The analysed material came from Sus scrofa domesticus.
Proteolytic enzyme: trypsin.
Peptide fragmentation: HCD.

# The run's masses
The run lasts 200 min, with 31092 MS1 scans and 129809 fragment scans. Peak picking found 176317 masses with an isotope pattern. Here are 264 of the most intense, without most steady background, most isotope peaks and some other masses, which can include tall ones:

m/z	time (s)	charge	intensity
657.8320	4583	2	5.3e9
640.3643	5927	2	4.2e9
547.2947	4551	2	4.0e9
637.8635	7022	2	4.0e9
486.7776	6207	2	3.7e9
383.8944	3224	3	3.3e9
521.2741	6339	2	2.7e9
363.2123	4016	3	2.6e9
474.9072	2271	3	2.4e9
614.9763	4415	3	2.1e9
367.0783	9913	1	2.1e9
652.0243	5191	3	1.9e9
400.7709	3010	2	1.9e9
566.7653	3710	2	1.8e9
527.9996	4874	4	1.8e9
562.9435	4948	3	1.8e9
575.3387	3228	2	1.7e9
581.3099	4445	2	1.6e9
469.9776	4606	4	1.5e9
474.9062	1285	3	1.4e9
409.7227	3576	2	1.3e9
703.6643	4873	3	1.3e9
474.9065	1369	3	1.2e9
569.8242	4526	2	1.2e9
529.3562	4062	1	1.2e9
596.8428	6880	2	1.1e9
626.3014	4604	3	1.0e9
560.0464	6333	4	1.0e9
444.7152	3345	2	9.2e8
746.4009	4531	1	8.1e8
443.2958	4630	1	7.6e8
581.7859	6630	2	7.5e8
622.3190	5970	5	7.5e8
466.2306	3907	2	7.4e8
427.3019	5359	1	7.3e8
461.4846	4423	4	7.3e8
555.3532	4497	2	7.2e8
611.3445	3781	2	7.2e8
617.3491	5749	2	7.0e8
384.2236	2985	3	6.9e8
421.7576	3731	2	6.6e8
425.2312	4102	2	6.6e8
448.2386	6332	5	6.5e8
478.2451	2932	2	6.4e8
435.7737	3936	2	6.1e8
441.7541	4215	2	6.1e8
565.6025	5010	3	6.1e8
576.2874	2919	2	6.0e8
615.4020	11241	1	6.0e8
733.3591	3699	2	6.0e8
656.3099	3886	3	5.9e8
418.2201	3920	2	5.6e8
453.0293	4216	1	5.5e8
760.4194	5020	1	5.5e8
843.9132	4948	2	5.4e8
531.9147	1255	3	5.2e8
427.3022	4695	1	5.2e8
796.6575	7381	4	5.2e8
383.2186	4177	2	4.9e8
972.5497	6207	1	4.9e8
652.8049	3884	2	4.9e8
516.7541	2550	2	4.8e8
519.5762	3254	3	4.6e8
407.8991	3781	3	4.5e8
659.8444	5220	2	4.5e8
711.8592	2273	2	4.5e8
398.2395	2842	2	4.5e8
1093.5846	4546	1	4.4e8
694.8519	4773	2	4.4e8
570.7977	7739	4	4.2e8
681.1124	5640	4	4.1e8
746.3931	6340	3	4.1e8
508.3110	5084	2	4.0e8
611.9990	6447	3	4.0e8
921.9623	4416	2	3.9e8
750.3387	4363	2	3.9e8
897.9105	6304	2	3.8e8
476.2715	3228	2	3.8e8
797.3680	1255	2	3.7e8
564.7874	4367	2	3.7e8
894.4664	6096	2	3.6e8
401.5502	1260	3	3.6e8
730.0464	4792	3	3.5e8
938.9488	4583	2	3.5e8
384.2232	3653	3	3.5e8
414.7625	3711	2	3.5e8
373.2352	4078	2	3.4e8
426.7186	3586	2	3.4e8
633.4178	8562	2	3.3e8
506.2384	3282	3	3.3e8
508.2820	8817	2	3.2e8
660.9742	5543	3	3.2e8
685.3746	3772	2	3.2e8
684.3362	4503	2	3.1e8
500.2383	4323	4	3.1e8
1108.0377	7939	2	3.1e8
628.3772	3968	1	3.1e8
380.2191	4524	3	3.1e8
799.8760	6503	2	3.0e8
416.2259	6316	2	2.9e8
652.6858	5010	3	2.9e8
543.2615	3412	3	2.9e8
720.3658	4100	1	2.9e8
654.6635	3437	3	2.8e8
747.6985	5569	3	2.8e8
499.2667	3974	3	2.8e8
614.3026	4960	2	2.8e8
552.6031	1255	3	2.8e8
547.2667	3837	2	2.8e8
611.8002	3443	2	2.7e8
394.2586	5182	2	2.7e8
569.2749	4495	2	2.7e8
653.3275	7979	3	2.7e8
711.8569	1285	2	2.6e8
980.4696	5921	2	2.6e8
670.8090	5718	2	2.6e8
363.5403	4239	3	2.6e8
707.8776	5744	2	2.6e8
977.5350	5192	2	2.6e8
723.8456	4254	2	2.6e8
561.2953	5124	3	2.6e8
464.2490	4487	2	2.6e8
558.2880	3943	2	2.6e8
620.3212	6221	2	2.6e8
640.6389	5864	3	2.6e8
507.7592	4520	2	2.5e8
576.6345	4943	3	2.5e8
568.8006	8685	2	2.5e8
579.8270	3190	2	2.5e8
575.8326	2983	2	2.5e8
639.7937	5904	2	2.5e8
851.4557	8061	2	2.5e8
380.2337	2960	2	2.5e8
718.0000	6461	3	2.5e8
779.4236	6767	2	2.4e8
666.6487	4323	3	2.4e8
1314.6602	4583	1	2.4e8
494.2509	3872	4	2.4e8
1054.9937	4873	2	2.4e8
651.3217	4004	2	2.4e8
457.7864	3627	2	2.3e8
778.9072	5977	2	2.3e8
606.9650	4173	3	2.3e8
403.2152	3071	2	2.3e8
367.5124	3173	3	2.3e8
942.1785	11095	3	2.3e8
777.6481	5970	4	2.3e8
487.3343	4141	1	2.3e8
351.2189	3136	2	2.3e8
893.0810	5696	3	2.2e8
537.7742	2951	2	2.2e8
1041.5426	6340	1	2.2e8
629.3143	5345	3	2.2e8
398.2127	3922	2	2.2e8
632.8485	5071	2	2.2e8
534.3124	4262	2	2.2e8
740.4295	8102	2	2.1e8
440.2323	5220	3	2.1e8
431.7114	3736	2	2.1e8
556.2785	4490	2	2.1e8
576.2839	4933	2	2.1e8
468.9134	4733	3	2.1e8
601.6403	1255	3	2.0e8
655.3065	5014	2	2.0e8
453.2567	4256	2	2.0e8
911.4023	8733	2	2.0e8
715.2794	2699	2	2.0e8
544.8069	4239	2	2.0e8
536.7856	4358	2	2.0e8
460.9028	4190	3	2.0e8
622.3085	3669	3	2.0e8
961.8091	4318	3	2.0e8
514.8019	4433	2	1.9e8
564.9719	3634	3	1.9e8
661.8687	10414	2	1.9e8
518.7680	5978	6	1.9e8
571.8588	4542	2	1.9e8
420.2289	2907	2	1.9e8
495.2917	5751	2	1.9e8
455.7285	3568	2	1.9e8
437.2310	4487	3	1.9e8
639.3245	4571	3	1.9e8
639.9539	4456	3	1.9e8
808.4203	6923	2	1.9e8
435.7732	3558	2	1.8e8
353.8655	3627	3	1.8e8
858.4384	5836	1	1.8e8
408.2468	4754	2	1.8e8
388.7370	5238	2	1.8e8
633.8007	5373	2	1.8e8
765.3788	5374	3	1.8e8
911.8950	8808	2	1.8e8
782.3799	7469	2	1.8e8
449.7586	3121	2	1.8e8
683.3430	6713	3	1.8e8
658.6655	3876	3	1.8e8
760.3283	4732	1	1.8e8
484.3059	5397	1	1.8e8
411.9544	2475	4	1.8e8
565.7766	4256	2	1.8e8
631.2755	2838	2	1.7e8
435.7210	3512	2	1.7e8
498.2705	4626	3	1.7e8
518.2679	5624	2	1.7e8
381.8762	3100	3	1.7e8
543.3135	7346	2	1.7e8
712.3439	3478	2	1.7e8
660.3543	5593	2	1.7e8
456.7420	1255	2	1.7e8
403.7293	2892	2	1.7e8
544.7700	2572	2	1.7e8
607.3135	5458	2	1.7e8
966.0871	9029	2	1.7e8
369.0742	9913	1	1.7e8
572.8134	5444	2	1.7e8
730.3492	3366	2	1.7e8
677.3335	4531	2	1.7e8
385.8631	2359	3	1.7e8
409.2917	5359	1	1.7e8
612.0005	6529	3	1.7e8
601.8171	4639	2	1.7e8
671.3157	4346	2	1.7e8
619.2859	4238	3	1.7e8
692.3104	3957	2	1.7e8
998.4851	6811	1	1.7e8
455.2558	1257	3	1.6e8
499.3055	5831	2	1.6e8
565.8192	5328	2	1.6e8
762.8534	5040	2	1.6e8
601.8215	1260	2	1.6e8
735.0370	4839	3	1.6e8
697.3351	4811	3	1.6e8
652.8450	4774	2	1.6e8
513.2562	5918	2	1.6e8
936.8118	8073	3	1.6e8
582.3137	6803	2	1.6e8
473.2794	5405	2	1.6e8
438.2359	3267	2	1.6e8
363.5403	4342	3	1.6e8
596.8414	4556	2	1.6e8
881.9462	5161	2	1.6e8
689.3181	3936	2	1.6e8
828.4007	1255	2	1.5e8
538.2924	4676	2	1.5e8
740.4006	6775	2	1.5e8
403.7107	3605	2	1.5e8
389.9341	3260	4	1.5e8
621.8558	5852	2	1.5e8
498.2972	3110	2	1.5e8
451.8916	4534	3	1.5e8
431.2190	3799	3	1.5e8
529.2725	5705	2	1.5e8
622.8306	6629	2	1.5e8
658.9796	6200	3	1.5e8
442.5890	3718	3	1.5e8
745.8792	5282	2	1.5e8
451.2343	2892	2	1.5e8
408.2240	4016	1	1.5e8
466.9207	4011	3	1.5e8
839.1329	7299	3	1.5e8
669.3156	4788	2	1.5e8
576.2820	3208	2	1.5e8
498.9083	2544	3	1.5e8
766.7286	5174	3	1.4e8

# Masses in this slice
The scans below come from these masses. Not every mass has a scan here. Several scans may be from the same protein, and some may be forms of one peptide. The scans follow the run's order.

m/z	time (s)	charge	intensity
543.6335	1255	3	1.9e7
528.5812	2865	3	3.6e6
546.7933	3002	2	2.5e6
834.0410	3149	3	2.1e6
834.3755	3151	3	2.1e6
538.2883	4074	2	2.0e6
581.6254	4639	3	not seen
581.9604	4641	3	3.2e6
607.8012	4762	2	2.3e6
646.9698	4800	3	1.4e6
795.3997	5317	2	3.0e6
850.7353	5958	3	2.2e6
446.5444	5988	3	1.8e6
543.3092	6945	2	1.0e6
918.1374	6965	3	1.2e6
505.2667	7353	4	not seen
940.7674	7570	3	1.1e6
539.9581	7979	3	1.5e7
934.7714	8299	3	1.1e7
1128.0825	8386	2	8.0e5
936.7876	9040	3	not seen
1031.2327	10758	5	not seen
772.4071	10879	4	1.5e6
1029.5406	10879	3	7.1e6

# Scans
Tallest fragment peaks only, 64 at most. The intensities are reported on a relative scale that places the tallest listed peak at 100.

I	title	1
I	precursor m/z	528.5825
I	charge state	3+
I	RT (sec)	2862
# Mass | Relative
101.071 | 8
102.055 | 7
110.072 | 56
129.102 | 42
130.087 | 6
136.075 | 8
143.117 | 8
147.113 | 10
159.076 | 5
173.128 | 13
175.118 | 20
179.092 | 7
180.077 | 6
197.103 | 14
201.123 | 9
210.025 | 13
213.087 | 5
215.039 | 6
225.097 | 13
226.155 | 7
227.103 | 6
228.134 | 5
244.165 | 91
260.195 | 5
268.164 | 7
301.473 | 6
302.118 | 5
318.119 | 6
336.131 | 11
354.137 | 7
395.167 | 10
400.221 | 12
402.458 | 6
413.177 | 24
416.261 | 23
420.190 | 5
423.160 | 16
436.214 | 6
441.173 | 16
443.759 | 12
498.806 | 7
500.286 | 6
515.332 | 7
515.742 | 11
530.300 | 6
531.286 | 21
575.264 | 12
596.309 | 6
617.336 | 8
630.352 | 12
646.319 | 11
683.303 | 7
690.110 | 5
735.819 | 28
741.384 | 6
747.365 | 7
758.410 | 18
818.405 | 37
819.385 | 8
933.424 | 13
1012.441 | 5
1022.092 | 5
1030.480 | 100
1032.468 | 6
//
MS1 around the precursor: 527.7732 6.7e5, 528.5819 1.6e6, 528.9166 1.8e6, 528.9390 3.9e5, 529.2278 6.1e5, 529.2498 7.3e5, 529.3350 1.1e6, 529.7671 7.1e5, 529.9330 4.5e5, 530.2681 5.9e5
Fragment matches:
- 101.071: Imm-Q
- 102.055: Imm-E
- 110.072: Imm-H
- 173.128: a2
- 175.118: y1
- 197.103: int. SH-CO
- 201.123: b2
- 213.087: int. PD
- 225.097: int. SH
- 336.131: int. ESH-H2O
- 354.137: int. ESH
- 416.261: y3
- 441.173: int. SESH
- 515.742: y9 2+
- 531.286: y4
- 575.264: y10-H2O 2+
- 646.319: y5
- 683.303: y12-H2O 2+
- 735.819: y13 2+
- 747.365: y6
- 818.405: y7
- 933.424: y8
- 1030.480: y9
Possible peptides:
1) LSESHPDATDDLQR (99%)

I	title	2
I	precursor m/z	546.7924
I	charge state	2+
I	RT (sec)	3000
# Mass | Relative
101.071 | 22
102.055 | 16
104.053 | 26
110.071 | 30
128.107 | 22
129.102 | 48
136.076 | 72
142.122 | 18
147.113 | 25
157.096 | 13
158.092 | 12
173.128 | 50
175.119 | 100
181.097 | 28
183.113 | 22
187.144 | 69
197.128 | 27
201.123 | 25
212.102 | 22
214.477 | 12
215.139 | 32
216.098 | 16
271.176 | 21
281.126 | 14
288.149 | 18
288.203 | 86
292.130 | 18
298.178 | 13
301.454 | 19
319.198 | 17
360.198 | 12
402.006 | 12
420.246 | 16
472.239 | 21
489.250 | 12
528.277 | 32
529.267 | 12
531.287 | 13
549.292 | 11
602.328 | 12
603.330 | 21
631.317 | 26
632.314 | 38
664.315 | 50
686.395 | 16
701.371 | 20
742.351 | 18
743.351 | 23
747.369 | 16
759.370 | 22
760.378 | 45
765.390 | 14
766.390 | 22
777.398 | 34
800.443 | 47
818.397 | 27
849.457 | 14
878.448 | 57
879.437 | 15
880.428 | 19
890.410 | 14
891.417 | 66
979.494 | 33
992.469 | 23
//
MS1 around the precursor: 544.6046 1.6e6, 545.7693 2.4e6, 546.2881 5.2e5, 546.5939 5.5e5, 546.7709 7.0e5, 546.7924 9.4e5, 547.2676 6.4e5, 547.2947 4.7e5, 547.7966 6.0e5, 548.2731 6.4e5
Fragment matches:
- 102.055: Imm-E
- 129.102: y1-H2O
- 147.113: y1
- 187.144: a2
- 197.128: b2-H2O
- 215.139: b2
- 298.178: b3-H2O
- 319.198: y3
- 420.246: y4
- 549.292: y5
- 664.315: y6
- 760.378: y7-NH3
- 777.398: y7
- 878.448: y8
- 979.494: y9
Possible peptides:
1) ITTLDETATK (99%)

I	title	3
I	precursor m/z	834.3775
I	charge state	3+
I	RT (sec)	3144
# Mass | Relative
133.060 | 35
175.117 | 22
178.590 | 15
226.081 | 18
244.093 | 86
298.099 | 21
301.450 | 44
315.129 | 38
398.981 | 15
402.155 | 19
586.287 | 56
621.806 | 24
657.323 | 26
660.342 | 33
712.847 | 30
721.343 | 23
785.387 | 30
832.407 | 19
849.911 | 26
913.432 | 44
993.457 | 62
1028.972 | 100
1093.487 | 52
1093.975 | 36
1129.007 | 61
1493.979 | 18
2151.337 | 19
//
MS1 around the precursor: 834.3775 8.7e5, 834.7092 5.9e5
Fragment matches:
- 175.117: y1
- 226.081: b2-H2O
- 244.093: b2
- 298.099: b3-NH3
- 315.129: b3
- 586.287: y10 2+
- 621.806: y11 2+
- 657.323: y12 2+
- 660.342: y5
- 712.847: y13-NH3 2+
- 721.343: y13 2+
- 785.387: y14 2+
- 913.432: y16 2+
- 993.457: y17 2+
- 1028.972: y18 2+
- 1093.487: y19 2+
- 1129.007: y20 2+
Possible peptides:
1) DQAEAC(cam)QQQQAAPVEADAREER selected as M+1 (99%)

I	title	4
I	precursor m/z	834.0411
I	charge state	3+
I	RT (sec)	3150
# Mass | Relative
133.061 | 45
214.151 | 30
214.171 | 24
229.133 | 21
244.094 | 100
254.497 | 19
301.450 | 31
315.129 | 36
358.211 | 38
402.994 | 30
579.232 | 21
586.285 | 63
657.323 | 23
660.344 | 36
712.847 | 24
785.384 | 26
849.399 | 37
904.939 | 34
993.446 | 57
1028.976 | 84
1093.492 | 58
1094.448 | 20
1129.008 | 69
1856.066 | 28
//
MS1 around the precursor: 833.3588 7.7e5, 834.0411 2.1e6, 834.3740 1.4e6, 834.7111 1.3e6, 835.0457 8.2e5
Fragment matches:
- 244.094: b2
- 315.129: b3
- 586.285: y10 2+
- 657.323: y12 2+
- 660.344: y5
- 712.847: y13-NH3 2+
- 785.384: y14 2+
- 849.399: y15 2+
- 904.939: y16-NH3 2+
- 993.446: y17 2+
- 1028.976: y18 2+
- 1093.492: y19 2+
- 1129.008: y20 2+
Possible peptides:
1) DQAEAC(cam)QQQQAAPVEADAREER (90%)

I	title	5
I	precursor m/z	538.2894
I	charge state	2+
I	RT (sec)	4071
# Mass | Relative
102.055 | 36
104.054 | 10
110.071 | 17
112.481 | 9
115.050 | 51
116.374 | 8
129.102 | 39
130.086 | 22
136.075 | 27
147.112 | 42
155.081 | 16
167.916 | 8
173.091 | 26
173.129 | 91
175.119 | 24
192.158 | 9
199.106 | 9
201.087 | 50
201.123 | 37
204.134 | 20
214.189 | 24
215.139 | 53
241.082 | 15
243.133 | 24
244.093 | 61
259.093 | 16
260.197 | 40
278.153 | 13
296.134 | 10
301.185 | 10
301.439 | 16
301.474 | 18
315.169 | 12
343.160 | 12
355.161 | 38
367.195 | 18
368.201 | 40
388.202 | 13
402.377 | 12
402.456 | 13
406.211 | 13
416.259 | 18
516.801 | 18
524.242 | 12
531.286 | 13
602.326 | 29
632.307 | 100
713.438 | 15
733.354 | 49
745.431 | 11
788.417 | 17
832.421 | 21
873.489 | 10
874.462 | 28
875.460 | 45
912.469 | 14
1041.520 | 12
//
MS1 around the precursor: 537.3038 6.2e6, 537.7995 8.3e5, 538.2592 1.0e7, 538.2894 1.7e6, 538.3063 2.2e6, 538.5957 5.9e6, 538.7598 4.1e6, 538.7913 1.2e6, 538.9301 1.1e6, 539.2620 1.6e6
Fragment matches:
- 173.129: a2
- 175.119: y1
- 201.123: b2
- 416.259: y3
- 531.286: y4
- 602.326: y5
- 788.417: y7
- 875.460: y8
Possible peptides:
1) SLSSVADLQR (99%)

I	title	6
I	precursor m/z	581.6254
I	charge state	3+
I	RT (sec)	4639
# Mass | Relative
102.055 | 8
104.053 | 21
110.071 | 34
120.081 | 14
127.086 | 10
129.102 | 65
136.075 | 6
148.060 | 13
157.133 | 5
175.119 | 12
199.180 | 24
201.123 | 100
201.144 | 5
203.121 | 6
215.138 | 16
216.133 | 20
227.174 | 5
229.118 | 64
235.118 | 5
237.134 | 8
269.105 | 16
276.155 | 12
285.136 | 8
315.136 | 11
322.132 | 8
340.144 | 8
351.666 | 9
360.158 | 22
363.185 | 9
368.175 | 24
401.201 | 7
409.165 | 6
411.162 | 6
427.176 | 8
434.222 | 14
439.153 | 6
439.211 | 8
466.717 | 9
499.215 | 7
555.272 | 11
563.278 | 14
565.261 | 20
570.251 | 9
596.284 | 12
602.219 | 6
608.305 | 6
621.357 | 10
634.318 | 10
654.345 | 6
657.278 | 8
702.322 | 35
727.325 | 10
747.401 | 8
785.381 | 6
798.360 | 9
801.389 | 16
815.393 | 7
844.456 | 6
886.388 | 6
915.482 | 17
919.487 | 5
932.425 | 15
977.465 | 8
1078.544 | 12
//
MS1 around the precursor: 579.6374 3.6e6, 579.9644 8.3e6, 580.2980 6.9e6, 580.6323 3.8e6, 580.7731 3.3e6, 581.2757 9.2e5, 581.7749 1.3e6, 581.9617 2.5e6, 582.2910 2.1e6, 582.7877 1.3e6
Fragment matches:
- 102.055: Imm-E
- 110.071: Imm-H
- 136.075: Imm-Y
- 175.119: y1
- 199.180: a2
- 227.174: b2
- 570.251: b10-NH3 2+
- 608.305: y10 2+
- 815.393: y14 2+
- 915.482: y8
- 1078.544: y9
Possible peptides:
1) LIADDHYAQEEIAVR (99%)

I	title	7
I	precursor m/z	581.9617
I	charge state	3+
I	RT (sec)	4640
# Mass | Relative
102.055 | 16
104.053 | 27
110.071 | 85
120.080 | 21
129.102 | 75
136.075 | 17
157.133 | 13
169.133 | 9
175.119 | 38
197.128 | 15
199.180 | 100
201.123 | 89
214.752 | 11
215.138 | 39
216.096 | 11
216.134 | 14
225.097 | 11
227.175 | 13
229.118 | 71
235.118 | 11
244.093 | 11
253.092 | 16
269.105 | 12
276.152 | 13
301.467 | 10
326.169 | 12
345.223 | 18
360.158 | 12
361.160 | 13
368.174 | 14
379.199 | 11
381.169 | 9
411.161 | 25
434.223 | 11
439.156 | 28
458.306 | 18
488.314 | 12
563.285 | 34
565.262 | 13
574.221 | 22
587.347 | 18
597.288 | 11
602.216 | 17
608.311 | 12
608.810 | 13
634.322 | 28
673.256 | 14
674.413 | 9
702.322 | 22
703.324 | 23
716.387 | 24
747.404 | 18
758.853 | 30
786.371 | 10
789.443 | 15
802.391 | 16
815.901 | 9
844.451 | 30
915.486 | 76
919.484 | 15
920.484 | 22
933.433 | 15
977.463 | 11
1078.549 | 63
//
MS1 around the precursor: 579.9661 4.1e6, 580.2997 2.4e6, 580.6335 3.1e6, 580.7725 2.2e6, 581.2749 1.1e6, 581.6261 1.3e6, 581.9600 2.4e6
Fragment matches:
- 102.055: Imm-E
- 110.071: Imm-H
- 136.075: Imm-Y
- 175.119: y1
- 199.180: a2
- 227.175: b2
- 345.223: y3
- 439.156: int. ADDH
- 458.306: y4
- 587.347: y5
- 608.311: y10 2+
- 608.810: y10 2+ M+1
- 716.387: y6
- 758.853: y13 2+
- 844.451: y7
- 915.486: y8
- 1078.549: y9
Possible peptides:
1) LIADDHYAQEEIAVR selected as M+1 (99%)

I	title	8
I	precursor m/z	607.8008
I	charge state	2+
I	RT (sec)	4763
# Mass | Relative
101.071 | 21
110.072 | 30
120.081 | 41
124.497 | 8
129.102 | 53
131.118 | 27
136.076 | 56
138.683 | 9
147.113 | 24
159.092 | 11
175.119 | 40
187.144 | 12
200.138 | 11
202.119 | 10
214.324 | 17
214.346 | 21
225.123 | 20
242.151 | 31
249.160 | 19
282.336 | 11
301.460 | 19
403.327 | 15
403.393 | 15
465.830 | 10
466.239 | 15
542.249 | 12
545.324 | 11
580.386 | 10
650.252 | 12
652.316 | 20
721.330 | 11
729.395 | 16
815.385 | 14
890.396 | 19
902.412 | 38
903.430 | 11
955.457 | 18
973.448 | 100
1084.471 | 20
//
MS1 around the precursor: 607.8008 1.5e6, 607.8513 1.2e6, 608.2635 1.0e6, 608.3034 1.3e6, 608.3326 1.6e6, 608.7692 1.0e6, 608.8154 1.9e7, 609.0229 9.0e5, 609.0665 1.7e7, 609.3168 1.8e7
Fragment matches:
- 101.071: Imm-Q
- 136.076: Imm-Y
- 159.092: Imm-W
- 175.119: y1
- 225.123: b2-NH3
- 242.151: b2
- 466.239: y3
- 542.249: y8-H2O 2+
- 652.316: y4
- 815.385: y5
- 902.412: y6
- 973.448: y7
- 1084.471: y8-NH3
Possible peptides:
1) LQASYWYQR (99%)

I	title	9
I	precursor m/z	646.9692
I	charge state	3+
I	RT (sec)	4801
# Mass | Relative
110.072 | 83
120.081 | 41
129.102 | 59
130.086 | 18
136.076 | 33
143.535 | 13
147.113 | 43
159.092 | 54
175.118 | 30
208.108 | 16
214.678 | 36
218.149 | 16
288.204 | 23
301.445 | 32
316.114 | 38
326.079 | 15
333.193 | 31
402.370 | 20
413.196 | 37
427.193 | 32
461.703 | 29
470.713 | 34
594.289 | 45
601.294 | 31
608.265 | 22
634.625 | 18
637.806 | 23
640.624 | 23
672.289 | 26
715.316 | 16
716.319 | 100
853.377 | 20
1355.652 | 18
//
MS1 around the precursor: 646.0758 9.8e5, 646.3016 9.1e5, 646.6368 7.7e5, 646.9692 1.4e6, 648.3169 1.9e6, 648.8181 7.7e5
Fragment matches:
- 110.072: Imm-H
- 120.081: Imm-F
- 129.102: y1-H2O
- 130.086: y1-NH3
- 147.113: y1
- 159.092: Imm-W
- 333.193: y2
- 427.193: b7 2+
- 461.703: b8-H2O 2+
- 470.713: b8 2+
- 601.294: b5
- 608.265: b10 2+
- 640.624: parent-NH3 3+
- 716.319: b6
- 853.377: b7
Possible peptides:
1) SRLEDDHSFQQFNWK selected as M+2 (95%)

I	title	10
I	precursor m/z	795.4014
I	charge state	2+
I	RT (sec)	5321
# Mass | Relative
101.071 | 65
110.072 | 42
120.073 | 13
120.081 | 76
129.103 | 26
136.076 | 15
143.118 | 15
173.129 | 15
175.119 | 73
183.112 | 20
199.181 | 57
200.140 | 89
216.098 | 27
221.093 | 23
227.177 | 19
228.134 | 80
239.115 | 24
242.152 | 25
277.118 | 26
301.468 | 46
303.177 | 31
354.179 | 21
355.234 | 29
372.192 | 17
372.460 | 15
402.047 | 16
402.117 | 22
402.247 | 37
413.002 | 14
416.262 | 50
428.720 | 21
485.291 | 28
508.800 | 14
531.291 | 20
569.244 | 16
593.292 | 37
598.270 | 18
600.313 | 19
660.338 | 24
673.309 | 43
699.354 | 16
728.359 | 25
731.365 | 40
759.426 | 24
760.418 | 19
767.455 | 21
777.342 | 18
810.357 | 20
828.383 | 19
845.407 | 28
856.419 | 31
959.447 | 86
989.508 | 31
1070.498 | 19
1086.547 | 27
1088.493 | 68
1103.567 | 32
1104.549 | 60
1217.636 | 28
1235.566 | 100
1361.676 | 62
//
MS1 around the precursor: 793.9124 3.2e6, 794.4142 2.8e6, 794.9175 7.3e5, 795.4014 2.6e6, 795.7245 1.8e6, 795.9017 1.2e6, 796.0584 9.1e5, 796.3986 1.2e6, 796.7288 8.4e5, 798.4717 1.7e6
Fragment matches:
- 101.071: Imm-Q
- 120.081: Imm-F
- 175.119: y1
- 199.181: a2
- 227.177: b2
- 303.177: y2
- 355.234: b3
- 416.262: y3
- 531.291: y4
- 660.338: y5
- 673.309: y11-H2O 2+
- 728.359: b6-NH3
- 731.365: y6
- 828.383: y7-NH3
- 845.407: y7
- 959.447: y8
- 1070.498: y9-H2O
- 1088.493: y9
- 1235.566: y10
Possible peptides:
1) LLQFENNAEDLQR (99%)

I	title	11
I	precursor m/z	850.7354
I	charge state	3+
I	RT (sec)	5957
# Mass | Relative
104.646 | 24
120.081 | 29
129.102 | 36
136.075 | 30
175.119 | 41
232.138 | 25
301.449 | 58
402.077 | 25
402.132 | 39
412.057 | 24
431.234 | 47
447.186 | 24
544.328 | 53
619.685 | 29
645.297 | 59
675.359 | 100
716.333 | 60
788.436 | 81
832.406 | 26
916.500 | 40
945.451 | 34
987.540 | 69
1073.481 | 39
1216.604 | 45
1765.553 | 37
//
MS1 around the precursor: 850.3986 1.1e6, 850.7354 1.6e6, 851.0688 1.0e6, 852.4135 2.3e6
Fragment matches:
- 175.119: y1
- 431.234: y3
- 544.328: y4
- 645.297: b5
- 675.359: y5
- 716.333: b6
- 788.436: y6
- 916.500: y7
- 945.451: b8
- 987.540: y8
- 1216.604: y10
Possible peptides:
1) EREMVATQQEMNDAQLMLQQR selected as M+1 (98%)

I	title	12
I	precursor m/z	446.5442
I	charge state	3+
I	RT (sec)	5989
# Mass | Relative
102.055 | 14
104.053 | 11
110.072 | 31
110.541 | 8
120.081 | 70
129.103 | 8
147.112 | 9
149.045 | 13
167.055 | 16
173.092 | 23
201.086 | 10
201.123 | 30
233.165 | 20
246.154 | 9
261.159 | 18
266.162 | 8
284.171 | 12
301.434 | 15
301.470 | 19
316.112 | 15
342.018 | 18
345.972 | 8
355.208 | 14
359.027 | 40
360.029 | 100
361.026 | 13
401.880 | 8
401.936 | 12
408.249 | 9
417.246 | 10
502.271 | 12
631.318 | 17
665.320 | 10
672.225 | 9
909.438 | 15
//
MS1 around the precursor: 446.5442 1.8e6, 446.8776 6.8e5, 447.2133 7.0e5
Fragment matches:
- 102.055: Imm-E
- 104.053: Imm-M
- 110.072: Imm-H
- 120.081: Imm-F
- 129.103: y1-H2O
- 147.112: y1
- 173.092: a2
- 201.086: b2
- 266.162: y2-H2O
- 284.171: y2
- 316.112: b3
- 355.208: y3
- 502.271: y4
- 631.318: y5
Possible peptides:
1) AEDLFMEFAHK (99%)

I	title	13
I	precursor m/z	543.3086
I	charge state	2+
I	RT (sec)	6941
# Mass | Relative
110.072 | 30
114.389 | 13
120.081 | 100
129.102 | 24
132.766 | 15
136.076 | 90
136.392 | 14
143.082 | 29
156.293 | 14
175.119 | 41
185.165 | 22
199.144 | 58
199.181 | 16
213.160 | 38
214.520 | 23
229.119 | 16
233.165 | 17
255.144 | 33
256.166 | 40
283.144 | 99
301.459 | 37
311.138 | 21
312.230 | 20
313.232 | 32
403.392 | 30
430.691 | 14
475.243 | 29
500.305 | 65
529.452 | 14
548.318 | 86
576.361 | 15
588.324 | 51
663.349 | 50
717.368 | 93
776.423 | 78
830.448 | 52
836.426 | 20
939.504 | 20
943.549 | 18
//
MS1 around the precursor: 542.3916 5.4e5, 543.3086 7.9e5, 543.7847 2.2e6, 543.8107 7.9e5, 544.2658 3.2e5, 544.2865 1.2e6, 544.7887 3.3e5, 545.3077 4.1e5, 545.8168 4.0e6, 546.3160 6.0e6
Fragment matches:
- 143.082: b2
- 175.119: y1
- 256.166: b3
- 475.243: y3
- 588.324: y4
- 717.368: y5
- 830.448: y6
- 943.549: y7
Possible peptides:
1) AALLELWNR (99%)

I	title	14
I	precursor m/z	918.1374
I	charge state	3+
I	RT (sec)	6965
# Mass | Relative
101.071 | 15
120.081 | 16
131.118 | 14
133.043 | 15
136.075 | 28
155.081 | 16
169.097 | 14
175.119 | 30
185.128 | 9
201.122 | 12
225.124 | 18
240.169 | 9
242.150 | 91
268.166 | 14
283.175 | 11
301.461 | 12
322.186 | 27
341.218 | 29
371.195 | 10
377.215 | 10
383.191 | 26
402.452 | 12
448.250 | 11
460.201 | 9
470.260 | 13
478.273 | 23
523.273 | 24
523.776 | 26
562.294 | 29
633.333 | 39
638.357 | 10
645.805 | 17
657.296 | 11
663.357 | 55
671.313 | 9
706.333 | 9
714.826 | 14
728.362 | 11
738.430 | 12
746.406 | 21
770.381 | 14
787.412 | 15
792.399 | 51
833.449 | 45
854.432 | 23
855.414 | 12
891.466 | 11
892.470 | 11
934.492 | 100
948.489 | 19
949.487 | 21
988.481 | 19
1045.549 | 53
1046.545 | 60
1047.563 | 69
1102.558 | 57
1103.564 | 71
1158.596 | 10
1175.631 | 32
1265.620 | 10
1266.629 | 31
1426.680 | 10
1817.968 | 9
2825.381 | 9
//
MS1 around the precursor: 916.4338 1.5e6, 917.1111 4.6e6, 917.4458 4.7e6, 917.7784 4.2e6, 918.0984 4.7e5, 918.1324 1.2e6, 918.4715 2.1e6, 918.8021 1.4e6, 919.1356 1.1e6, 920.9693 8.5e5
Fragment matches:
- 101.071: Imm-Q
- 120.081: Imm-F
- 175.119: y1
- 377.215: y3
- 448.250: y4
- 562.294: y5
- 633.333: y6
- 645.805: b12 2+
- 657.296: b6
- 746.406: y7
- 770.381: b7
- 833.449: y8
- 934.492: y9
- 988.481: b9
- 1047.563: y10
- 1158.596: y11-NH3
- 1175.631: y11
Possible peptides:
1) FAAEHTIFASNTSSLQITSLANATTR (99%)
Apparently also in the isolation window: LQVEPAVDTSGVQC(cam)YGPGVEGQGVFR [z=3] - b2 242.150, y2 322.186, b3 341.218, b4 470.260, y4 478.273, y6 663.357, y7 792.399, y8 891.466, y9 948.489, y11 1102.558, y12 1265.620

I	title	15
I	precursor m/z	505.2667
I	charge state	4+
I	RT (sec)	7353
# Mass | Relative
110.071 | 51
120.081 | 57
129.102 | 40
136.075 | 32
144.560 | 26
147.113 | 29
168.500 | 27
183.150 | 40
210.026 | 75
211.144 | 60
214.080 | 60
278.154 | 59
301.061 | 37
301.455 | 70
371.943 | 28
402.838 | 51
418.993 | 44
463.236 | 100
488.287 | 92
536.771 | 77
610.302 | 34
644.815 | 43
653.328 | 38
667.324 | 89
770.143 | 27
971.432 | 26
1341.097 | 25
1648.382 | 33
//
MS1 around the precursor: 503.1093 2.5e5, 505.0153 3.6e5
Fragment matches:
- 110.071: Imm-H
- 120.081: Imm-F
- 129.102: y1-H2O
- 147.113: y1
- 183.150: int. PL-CO
- 211.144: int. PL
- 278.154: y2
- 463.236: b8 2+
- 488.287: y4
- 536.771: b9 2+
- 610.302: b10 2+
- 667.324: b11 2+
Possible peptides:
1) QDRFAGLHFFNPVPLMK selected as M+1 (90%)

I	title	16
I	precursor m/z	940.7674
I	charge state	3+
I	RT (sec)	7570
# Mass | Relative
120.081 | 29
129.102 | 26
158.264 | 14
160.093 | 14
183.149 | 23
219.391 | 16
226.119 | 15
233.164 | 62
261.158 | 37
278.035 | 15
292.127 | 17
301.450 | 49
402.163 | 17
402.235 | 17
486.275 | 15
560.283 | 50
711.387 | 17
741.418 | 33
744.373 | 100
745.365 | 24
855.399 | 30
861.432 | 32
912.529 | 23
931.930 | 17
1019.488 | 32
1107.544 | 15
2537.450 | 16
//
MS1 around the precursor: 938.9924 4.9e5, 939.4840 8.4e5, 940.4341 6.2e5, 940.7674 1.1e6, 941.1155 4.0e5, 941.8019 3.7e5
Fragment matches:
- 120.081: Imm-F
- 129.102: y1-H2O
- 226.119: int. QP
- 233.164: a2
- 261.158: b2
- 560.283: y5
- 744.373: y7
- 855.399: y8-NH3
- 1019.488: y9
Possible peptides:
1) FIIDGWHEM(ox)DSQNPLFQPSPAMNK selected as M+2 (20%)
2) FIIDGWHEM(ox)DSQN(deam)PLFQPSPAMNK selected as M+1 (15%)
3) FIIDGWHEMDSQNP(ox)LFQPSPAMNK selected as M+2 (10%)
4) FIIDGWHEM(ox)DSQ(deam)NPLFQPSPAMNK selected as M+1 (5%)

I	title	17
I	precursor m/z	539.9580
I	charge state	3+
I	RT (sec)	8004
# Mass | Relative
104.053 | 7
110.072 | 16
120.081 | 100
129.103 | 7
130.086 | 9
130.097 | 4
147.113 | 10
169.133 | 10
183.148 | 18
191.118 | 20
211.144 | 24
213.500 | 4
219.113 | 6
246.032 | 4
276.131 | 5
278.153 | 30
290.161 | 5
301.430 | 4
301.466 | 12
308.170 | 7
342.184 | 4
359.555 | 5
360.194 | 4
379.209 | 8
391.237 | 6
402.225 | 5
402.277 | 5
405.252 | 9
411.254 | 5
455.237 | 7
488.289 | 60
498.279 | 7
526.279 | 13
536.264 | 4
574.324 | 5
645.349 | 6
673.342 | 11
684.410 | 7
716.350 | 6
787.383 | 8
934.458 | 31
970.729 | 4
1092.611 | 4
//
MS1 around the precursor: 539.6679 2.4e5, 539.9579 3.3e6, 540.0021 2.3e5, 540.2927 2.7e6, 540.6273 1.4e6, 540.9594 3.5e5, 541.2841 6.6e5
Fragment matches:
- 104.053: Imm-M
- 110.072: Imm-H
- 120.081: Imm-F
- 129.103: y1-H2O
- 130.086: y1-NH3
- 147.113: y1
- 183.148: int. PL-CO
- 191.118: a2
- 211.144: int. PL
- 219.113: b2
- 276.131: b3
- 278.153: y2
- 308.170: int. GLH
- 342.184: int. PLM
- 379.209: int. AGLH
- 391.237: y3
- 455.237: int. GLHF
- 488.289: y4
- 498.279: a5
- 526.279: b5
- 645.349: a6
- 673.342: b6
- 684.410: y6
- 934.458: b8
Possible peptides:
1) FAGLHFFNPVPLMK (99%)

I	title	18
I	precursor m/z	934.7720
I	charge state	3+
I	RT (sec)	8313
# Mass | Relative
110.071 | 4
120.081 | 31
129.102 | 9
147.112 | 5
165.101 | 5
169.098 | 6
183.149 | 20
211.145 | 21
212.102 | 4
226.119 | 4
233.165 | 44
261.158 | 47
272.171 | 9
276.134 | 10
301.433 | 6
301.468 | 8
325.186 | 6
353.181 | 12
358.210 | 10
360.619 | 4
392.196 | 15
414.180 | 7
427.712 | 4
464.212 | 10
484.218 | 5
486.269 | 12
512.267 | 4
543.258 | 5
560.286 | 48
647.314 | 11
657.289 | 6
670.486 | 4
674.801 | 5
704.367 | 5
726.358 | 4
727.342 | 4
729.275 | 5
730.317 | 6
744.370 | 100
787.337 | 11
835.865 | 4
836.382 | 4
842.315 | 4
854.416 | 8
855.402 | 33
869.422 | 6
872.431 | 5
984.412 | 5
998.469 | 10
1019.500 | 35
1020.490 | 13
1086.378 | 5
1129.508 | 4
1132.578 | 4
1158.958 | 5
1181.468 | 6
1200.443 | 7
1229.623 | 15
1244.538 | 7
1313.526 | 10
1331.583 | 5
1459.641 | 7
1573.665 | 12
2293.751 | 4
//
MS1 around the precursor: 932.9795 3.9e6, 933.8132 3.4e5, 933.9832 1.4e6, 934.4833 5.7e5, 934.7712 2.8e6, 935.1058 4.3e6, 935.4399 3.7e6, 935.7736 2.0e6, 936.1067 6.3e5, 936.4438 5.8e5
Fragment matches:
- 110.071: Imm-H
- 120.081: Imm-F
- 129.102: y1-H2O
- 147.112: y1
- 169.098: int. PA
- 183.149: int. PL-CO
- 211.145: int. PL
- 212.102: int. NP
- 226.119: int. QP
- 233.165: a2
- 261.158: b2
- 276.134: int. FQ
- 325.186: int. NPL
- 353.181: int. PSPA
- 358.210: int. PLF
- 392.196: y3
- 414.180: int. PAMN
- 427.712: y8-H2O 2+
- 484.218: int. PSPAM
- 486.269: int. PLFQ
- 543.258: y5-NH3
- 560.286: y5
- 647.314: y6
- 657.289: b11-H2O 2+
- 726.358: y7-H2O
- 727.342: y7-NH3
- 730.317: b12 2+
- 744.370: y7
- 787.337: b13 2+
- 835.865: b14 2+
- 854.416: y8-H2O
- 855.402: y8-NH3
- 869.422: b7
- 872.431: y8
- 998.469: b8
- 1019.500: y9
- 1129.508: b9
- 1132.578: y10
- 1229.623: y11
- 1244.538: b10
- 1331.583: b11
- 1459.641: b12
- 1573.665: b13
Possible peptides:
1) FIIDGWHEMDSQNPLFQPSPAMNK (98%)

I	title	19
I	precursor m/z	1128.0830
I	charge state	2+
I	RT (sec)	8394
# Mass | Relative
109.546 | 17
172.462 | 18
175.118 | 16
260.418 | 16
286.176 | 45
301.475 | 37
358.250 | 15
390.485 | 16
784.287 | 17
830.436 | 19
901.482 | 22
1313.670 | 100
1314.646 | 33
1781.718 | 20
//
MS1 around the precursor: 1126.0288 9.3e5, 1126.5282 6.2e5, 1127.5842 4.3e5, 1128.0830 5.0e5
Fragment matches:
- 175.118: y1
- 286.176: b3
- 830.436: y8
- 901.482: y9
- 1313.670: y13
Possible peptides:
1) TALINADELPTDVAGGEALLDR selected as M+1 (60%)

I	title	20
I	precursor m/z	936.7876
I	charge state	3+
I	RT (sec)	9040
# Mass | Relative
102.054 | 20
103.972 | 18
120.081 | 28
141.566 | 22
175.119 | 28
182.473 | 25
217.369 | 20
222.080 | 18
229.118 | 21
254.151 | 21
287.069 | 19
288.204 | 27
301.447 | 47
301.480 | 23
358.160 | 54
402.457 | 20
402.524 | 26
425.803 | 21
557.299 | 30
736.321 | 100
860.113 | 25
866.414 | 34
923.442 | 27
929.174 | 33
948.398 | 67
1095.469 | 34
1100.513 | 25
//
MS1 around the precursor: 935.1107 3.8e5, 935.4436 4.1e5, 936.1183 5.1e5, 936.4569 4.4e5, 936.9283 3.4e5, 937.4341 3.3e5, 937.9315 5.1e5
Fragment matches:
- 102.054: Imm-E
- 175.119: y1
- 229.118: b2
- 288.204: y2
- 358.160: b3
- 557.299: y5
- 923.442: y9
Possible peptides:
1) DLEVLAEIASSPAGQTDDAGPPDGPDLR selected as M+2 (60%)

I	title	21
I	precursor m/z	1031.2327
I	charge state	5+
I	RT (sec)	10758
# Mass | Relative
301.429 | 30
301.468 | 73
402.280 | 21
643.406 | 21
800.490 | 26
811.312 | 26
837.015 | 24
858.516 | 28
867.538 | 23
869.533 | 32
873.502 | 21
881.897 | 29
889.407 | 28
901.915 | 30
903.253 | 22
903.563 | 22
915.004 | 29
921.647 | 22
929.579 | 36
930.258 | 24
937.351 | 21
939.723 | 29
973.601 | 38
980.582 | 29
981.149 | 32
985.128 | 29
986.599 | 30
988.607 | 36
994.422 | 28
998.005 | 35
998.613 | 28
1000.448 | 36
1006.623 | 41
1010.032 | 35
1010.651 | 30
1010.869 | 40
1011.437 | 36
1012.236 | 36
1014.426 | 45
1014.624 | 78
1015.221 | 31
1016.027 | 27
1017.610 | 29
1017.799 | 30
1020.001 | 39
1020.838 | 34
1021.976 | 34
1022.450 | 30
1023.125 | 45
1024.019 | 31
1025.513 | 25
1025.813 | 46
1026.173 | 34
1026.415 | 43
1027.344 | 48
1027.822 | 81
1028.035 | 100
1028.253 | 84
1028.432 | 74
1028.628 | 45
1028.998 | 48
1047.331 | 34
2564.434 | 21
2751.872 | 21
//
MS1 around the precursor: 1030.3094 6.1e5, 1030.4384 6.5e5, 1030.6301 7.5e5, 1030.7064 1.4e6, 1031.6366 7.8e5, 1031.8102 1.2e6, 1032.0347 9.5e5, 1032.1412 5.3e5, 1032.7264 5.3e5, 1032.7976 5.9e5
Fragment matches: none
Possible peptides: no peptide assigned

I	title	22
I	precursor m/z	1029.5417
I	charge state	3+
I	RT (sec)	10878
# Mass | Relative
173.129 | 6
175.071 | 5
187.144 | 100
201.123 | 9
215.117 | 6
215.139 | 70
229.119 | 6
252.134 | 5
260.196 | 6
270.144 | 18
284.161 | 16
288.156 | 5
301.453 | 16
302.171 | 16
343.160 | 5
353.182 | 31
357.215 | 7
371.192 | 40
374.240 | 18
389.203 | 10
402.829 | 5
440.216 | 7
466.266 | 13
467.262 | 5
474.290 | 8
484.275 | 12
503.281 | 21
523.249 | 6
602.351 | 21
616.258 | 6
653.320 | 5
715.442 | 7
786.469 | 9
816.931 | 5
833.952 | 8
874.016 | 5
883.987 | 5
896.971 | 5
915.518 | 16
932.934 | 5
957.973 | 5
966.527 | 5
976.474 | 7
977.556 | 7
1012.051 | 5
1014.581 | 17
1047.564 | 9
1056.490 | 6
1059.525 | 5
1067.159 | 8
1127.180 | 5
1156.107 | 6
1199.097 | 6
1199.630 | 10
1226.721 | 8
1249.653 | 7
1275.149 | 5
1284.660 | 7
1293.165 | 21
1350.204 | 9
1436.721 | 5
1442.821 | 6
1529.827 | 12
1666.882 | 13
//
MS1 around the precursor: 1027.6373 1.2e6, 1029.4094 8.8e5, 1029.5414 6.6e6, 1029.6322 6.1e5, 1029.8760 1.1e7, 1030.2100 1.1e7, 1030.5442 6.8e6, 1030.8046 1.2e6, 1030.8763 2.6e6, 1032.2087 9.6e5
Fragment matches:
- 173.129: int. LS-CO
- 175.071: int. SS
- 187.144: a2
- 201.123: int. LS
- 215.139: b2
- 229.119: int. DL
- 260.196: y2
- 270.144: int. LSS-H2O
- 284.161: b3-H2O
- 288.156: int. LSS
- 302.171: b3
- 343.160: int. VEN
- 357.215: y3-NH3
- 371.192: b4-H2O
- 374.240: y3
- 389.203: b4
- 484.275: b5-H2O
- 503.281: y4
- 602.351: y5
- 715.442: y6
- 786.469: y7
- 833.952: y15 2+
- 915.518: y8
- 1012.051: y19 2+
- 1014.581: y9
- 1047.564: y20 2+
- 1226.721: y11
- 1249.653: y24 2+
- 1284.660: y25-NH3 2+
- 1293.165: y25 2+
- 1436.721: y28 2+
- 1442.821: y13
- 1529.827: y14
- 1666.882: y15
Possible peptides:
1) TLSSISTSTDAASVVHSTDLVVEAIVENLK (99%)

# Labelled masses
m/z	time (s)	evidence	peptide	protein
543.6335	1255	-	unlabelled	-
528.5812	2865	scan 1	LSESHPDATDDLQR	SPTA1
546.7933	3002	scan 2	ITTLDETATK	SPTA1
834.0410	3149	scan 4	DQAEAC(cam)QQQQAAPVEADAREER	SPTA1
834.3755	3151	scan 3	DQAEAC(cam)QQQQAAPVEADAREER selected as M+1	SPTA1
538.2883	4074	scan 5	SLSSVADLQR	SPTA1
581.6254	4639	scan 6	LIADDHYAQEEIAVR	SPTA1
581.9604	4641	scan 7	LIADDHYAQEEIAVR selected as M+1	SPTA1
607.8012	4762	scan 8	LQASYWYQR	SPTA1
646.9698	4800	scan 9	SRLEDDHSFQQFNWK selected as M+2	SPTA1
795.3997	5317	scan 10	LLQFENNAEDLQR	SPTA1
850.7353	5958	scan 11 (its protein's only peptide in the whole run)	EREMVATQQEMNDAQLMLQQR selected as M+1	NDUFB7 (rests on one peptide)
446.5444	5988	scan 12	AEDLFMEFAHK	SPTA1
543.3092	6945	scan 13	AALLELWNR	SPTA1
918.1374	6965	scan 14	FAAEHTIFASNTSSLQITSLANATTR	HADH
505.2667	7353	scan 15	QDRFAGLHFFNPVPLMK selected as M+1	HADH
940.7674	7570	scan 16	FIIDGWHEM(ox)DSQNPLFQPSPAMNK selected as M+2 (only a guess)	HADH, if the peptide is right
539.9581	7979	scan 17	FAGLHFFNPVPLMK	HADH
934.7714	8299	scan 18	FIIDGWHEMDSQNPLFQPSPAMNK	HADH
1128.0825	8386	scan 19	TALINADELPTDVAGGEALLDR selected as M+1 (uncertain)	SPTA1, if the peptide is right
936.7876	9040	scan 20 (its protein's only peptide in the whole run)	DLEVLAEIASSPAGQTDDAGPPDGPDLR selected as M+2 (uncertain)	Protein VAC14 homolog (A0A480UZL4), if the peptide is right (rests on one peptide)
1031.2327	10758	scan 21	unlabelled	-
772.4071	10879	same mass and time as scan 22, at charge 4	TLSSISTSTDAASVVHSTDLVVEAIVENLK	HADH
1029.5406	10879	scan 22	TLSSISTSTDAASVVHSTDLVVEAIVENLK	HADH

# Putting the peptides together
- Scans 1, 2, 3, 4, 5, 6, 7, 8, 9, 10, 12 and 13: 10 peptides of Spectrin alpha chain, erythrocytic 1 (SPTA1, A0A8D1I5R7). These scans cover residues 259-268, 366-374, 459-467, 532-541, 689-701, 960-981, 1249-1262, 1460-1474, 1920-1934 and 2039-2049 of its 2417 residues. Scan 19 may belong here too.
- Scans 14, 15, 17, 18 and 22: 5 peptides of Hydroxyacyl-coenzyme A dehydrogenase, mitochondrial (HADH, P00348). These scans cover residues 96-125, 137-179 and 272-295 of its 314 residues. Scan 16 may belong here too.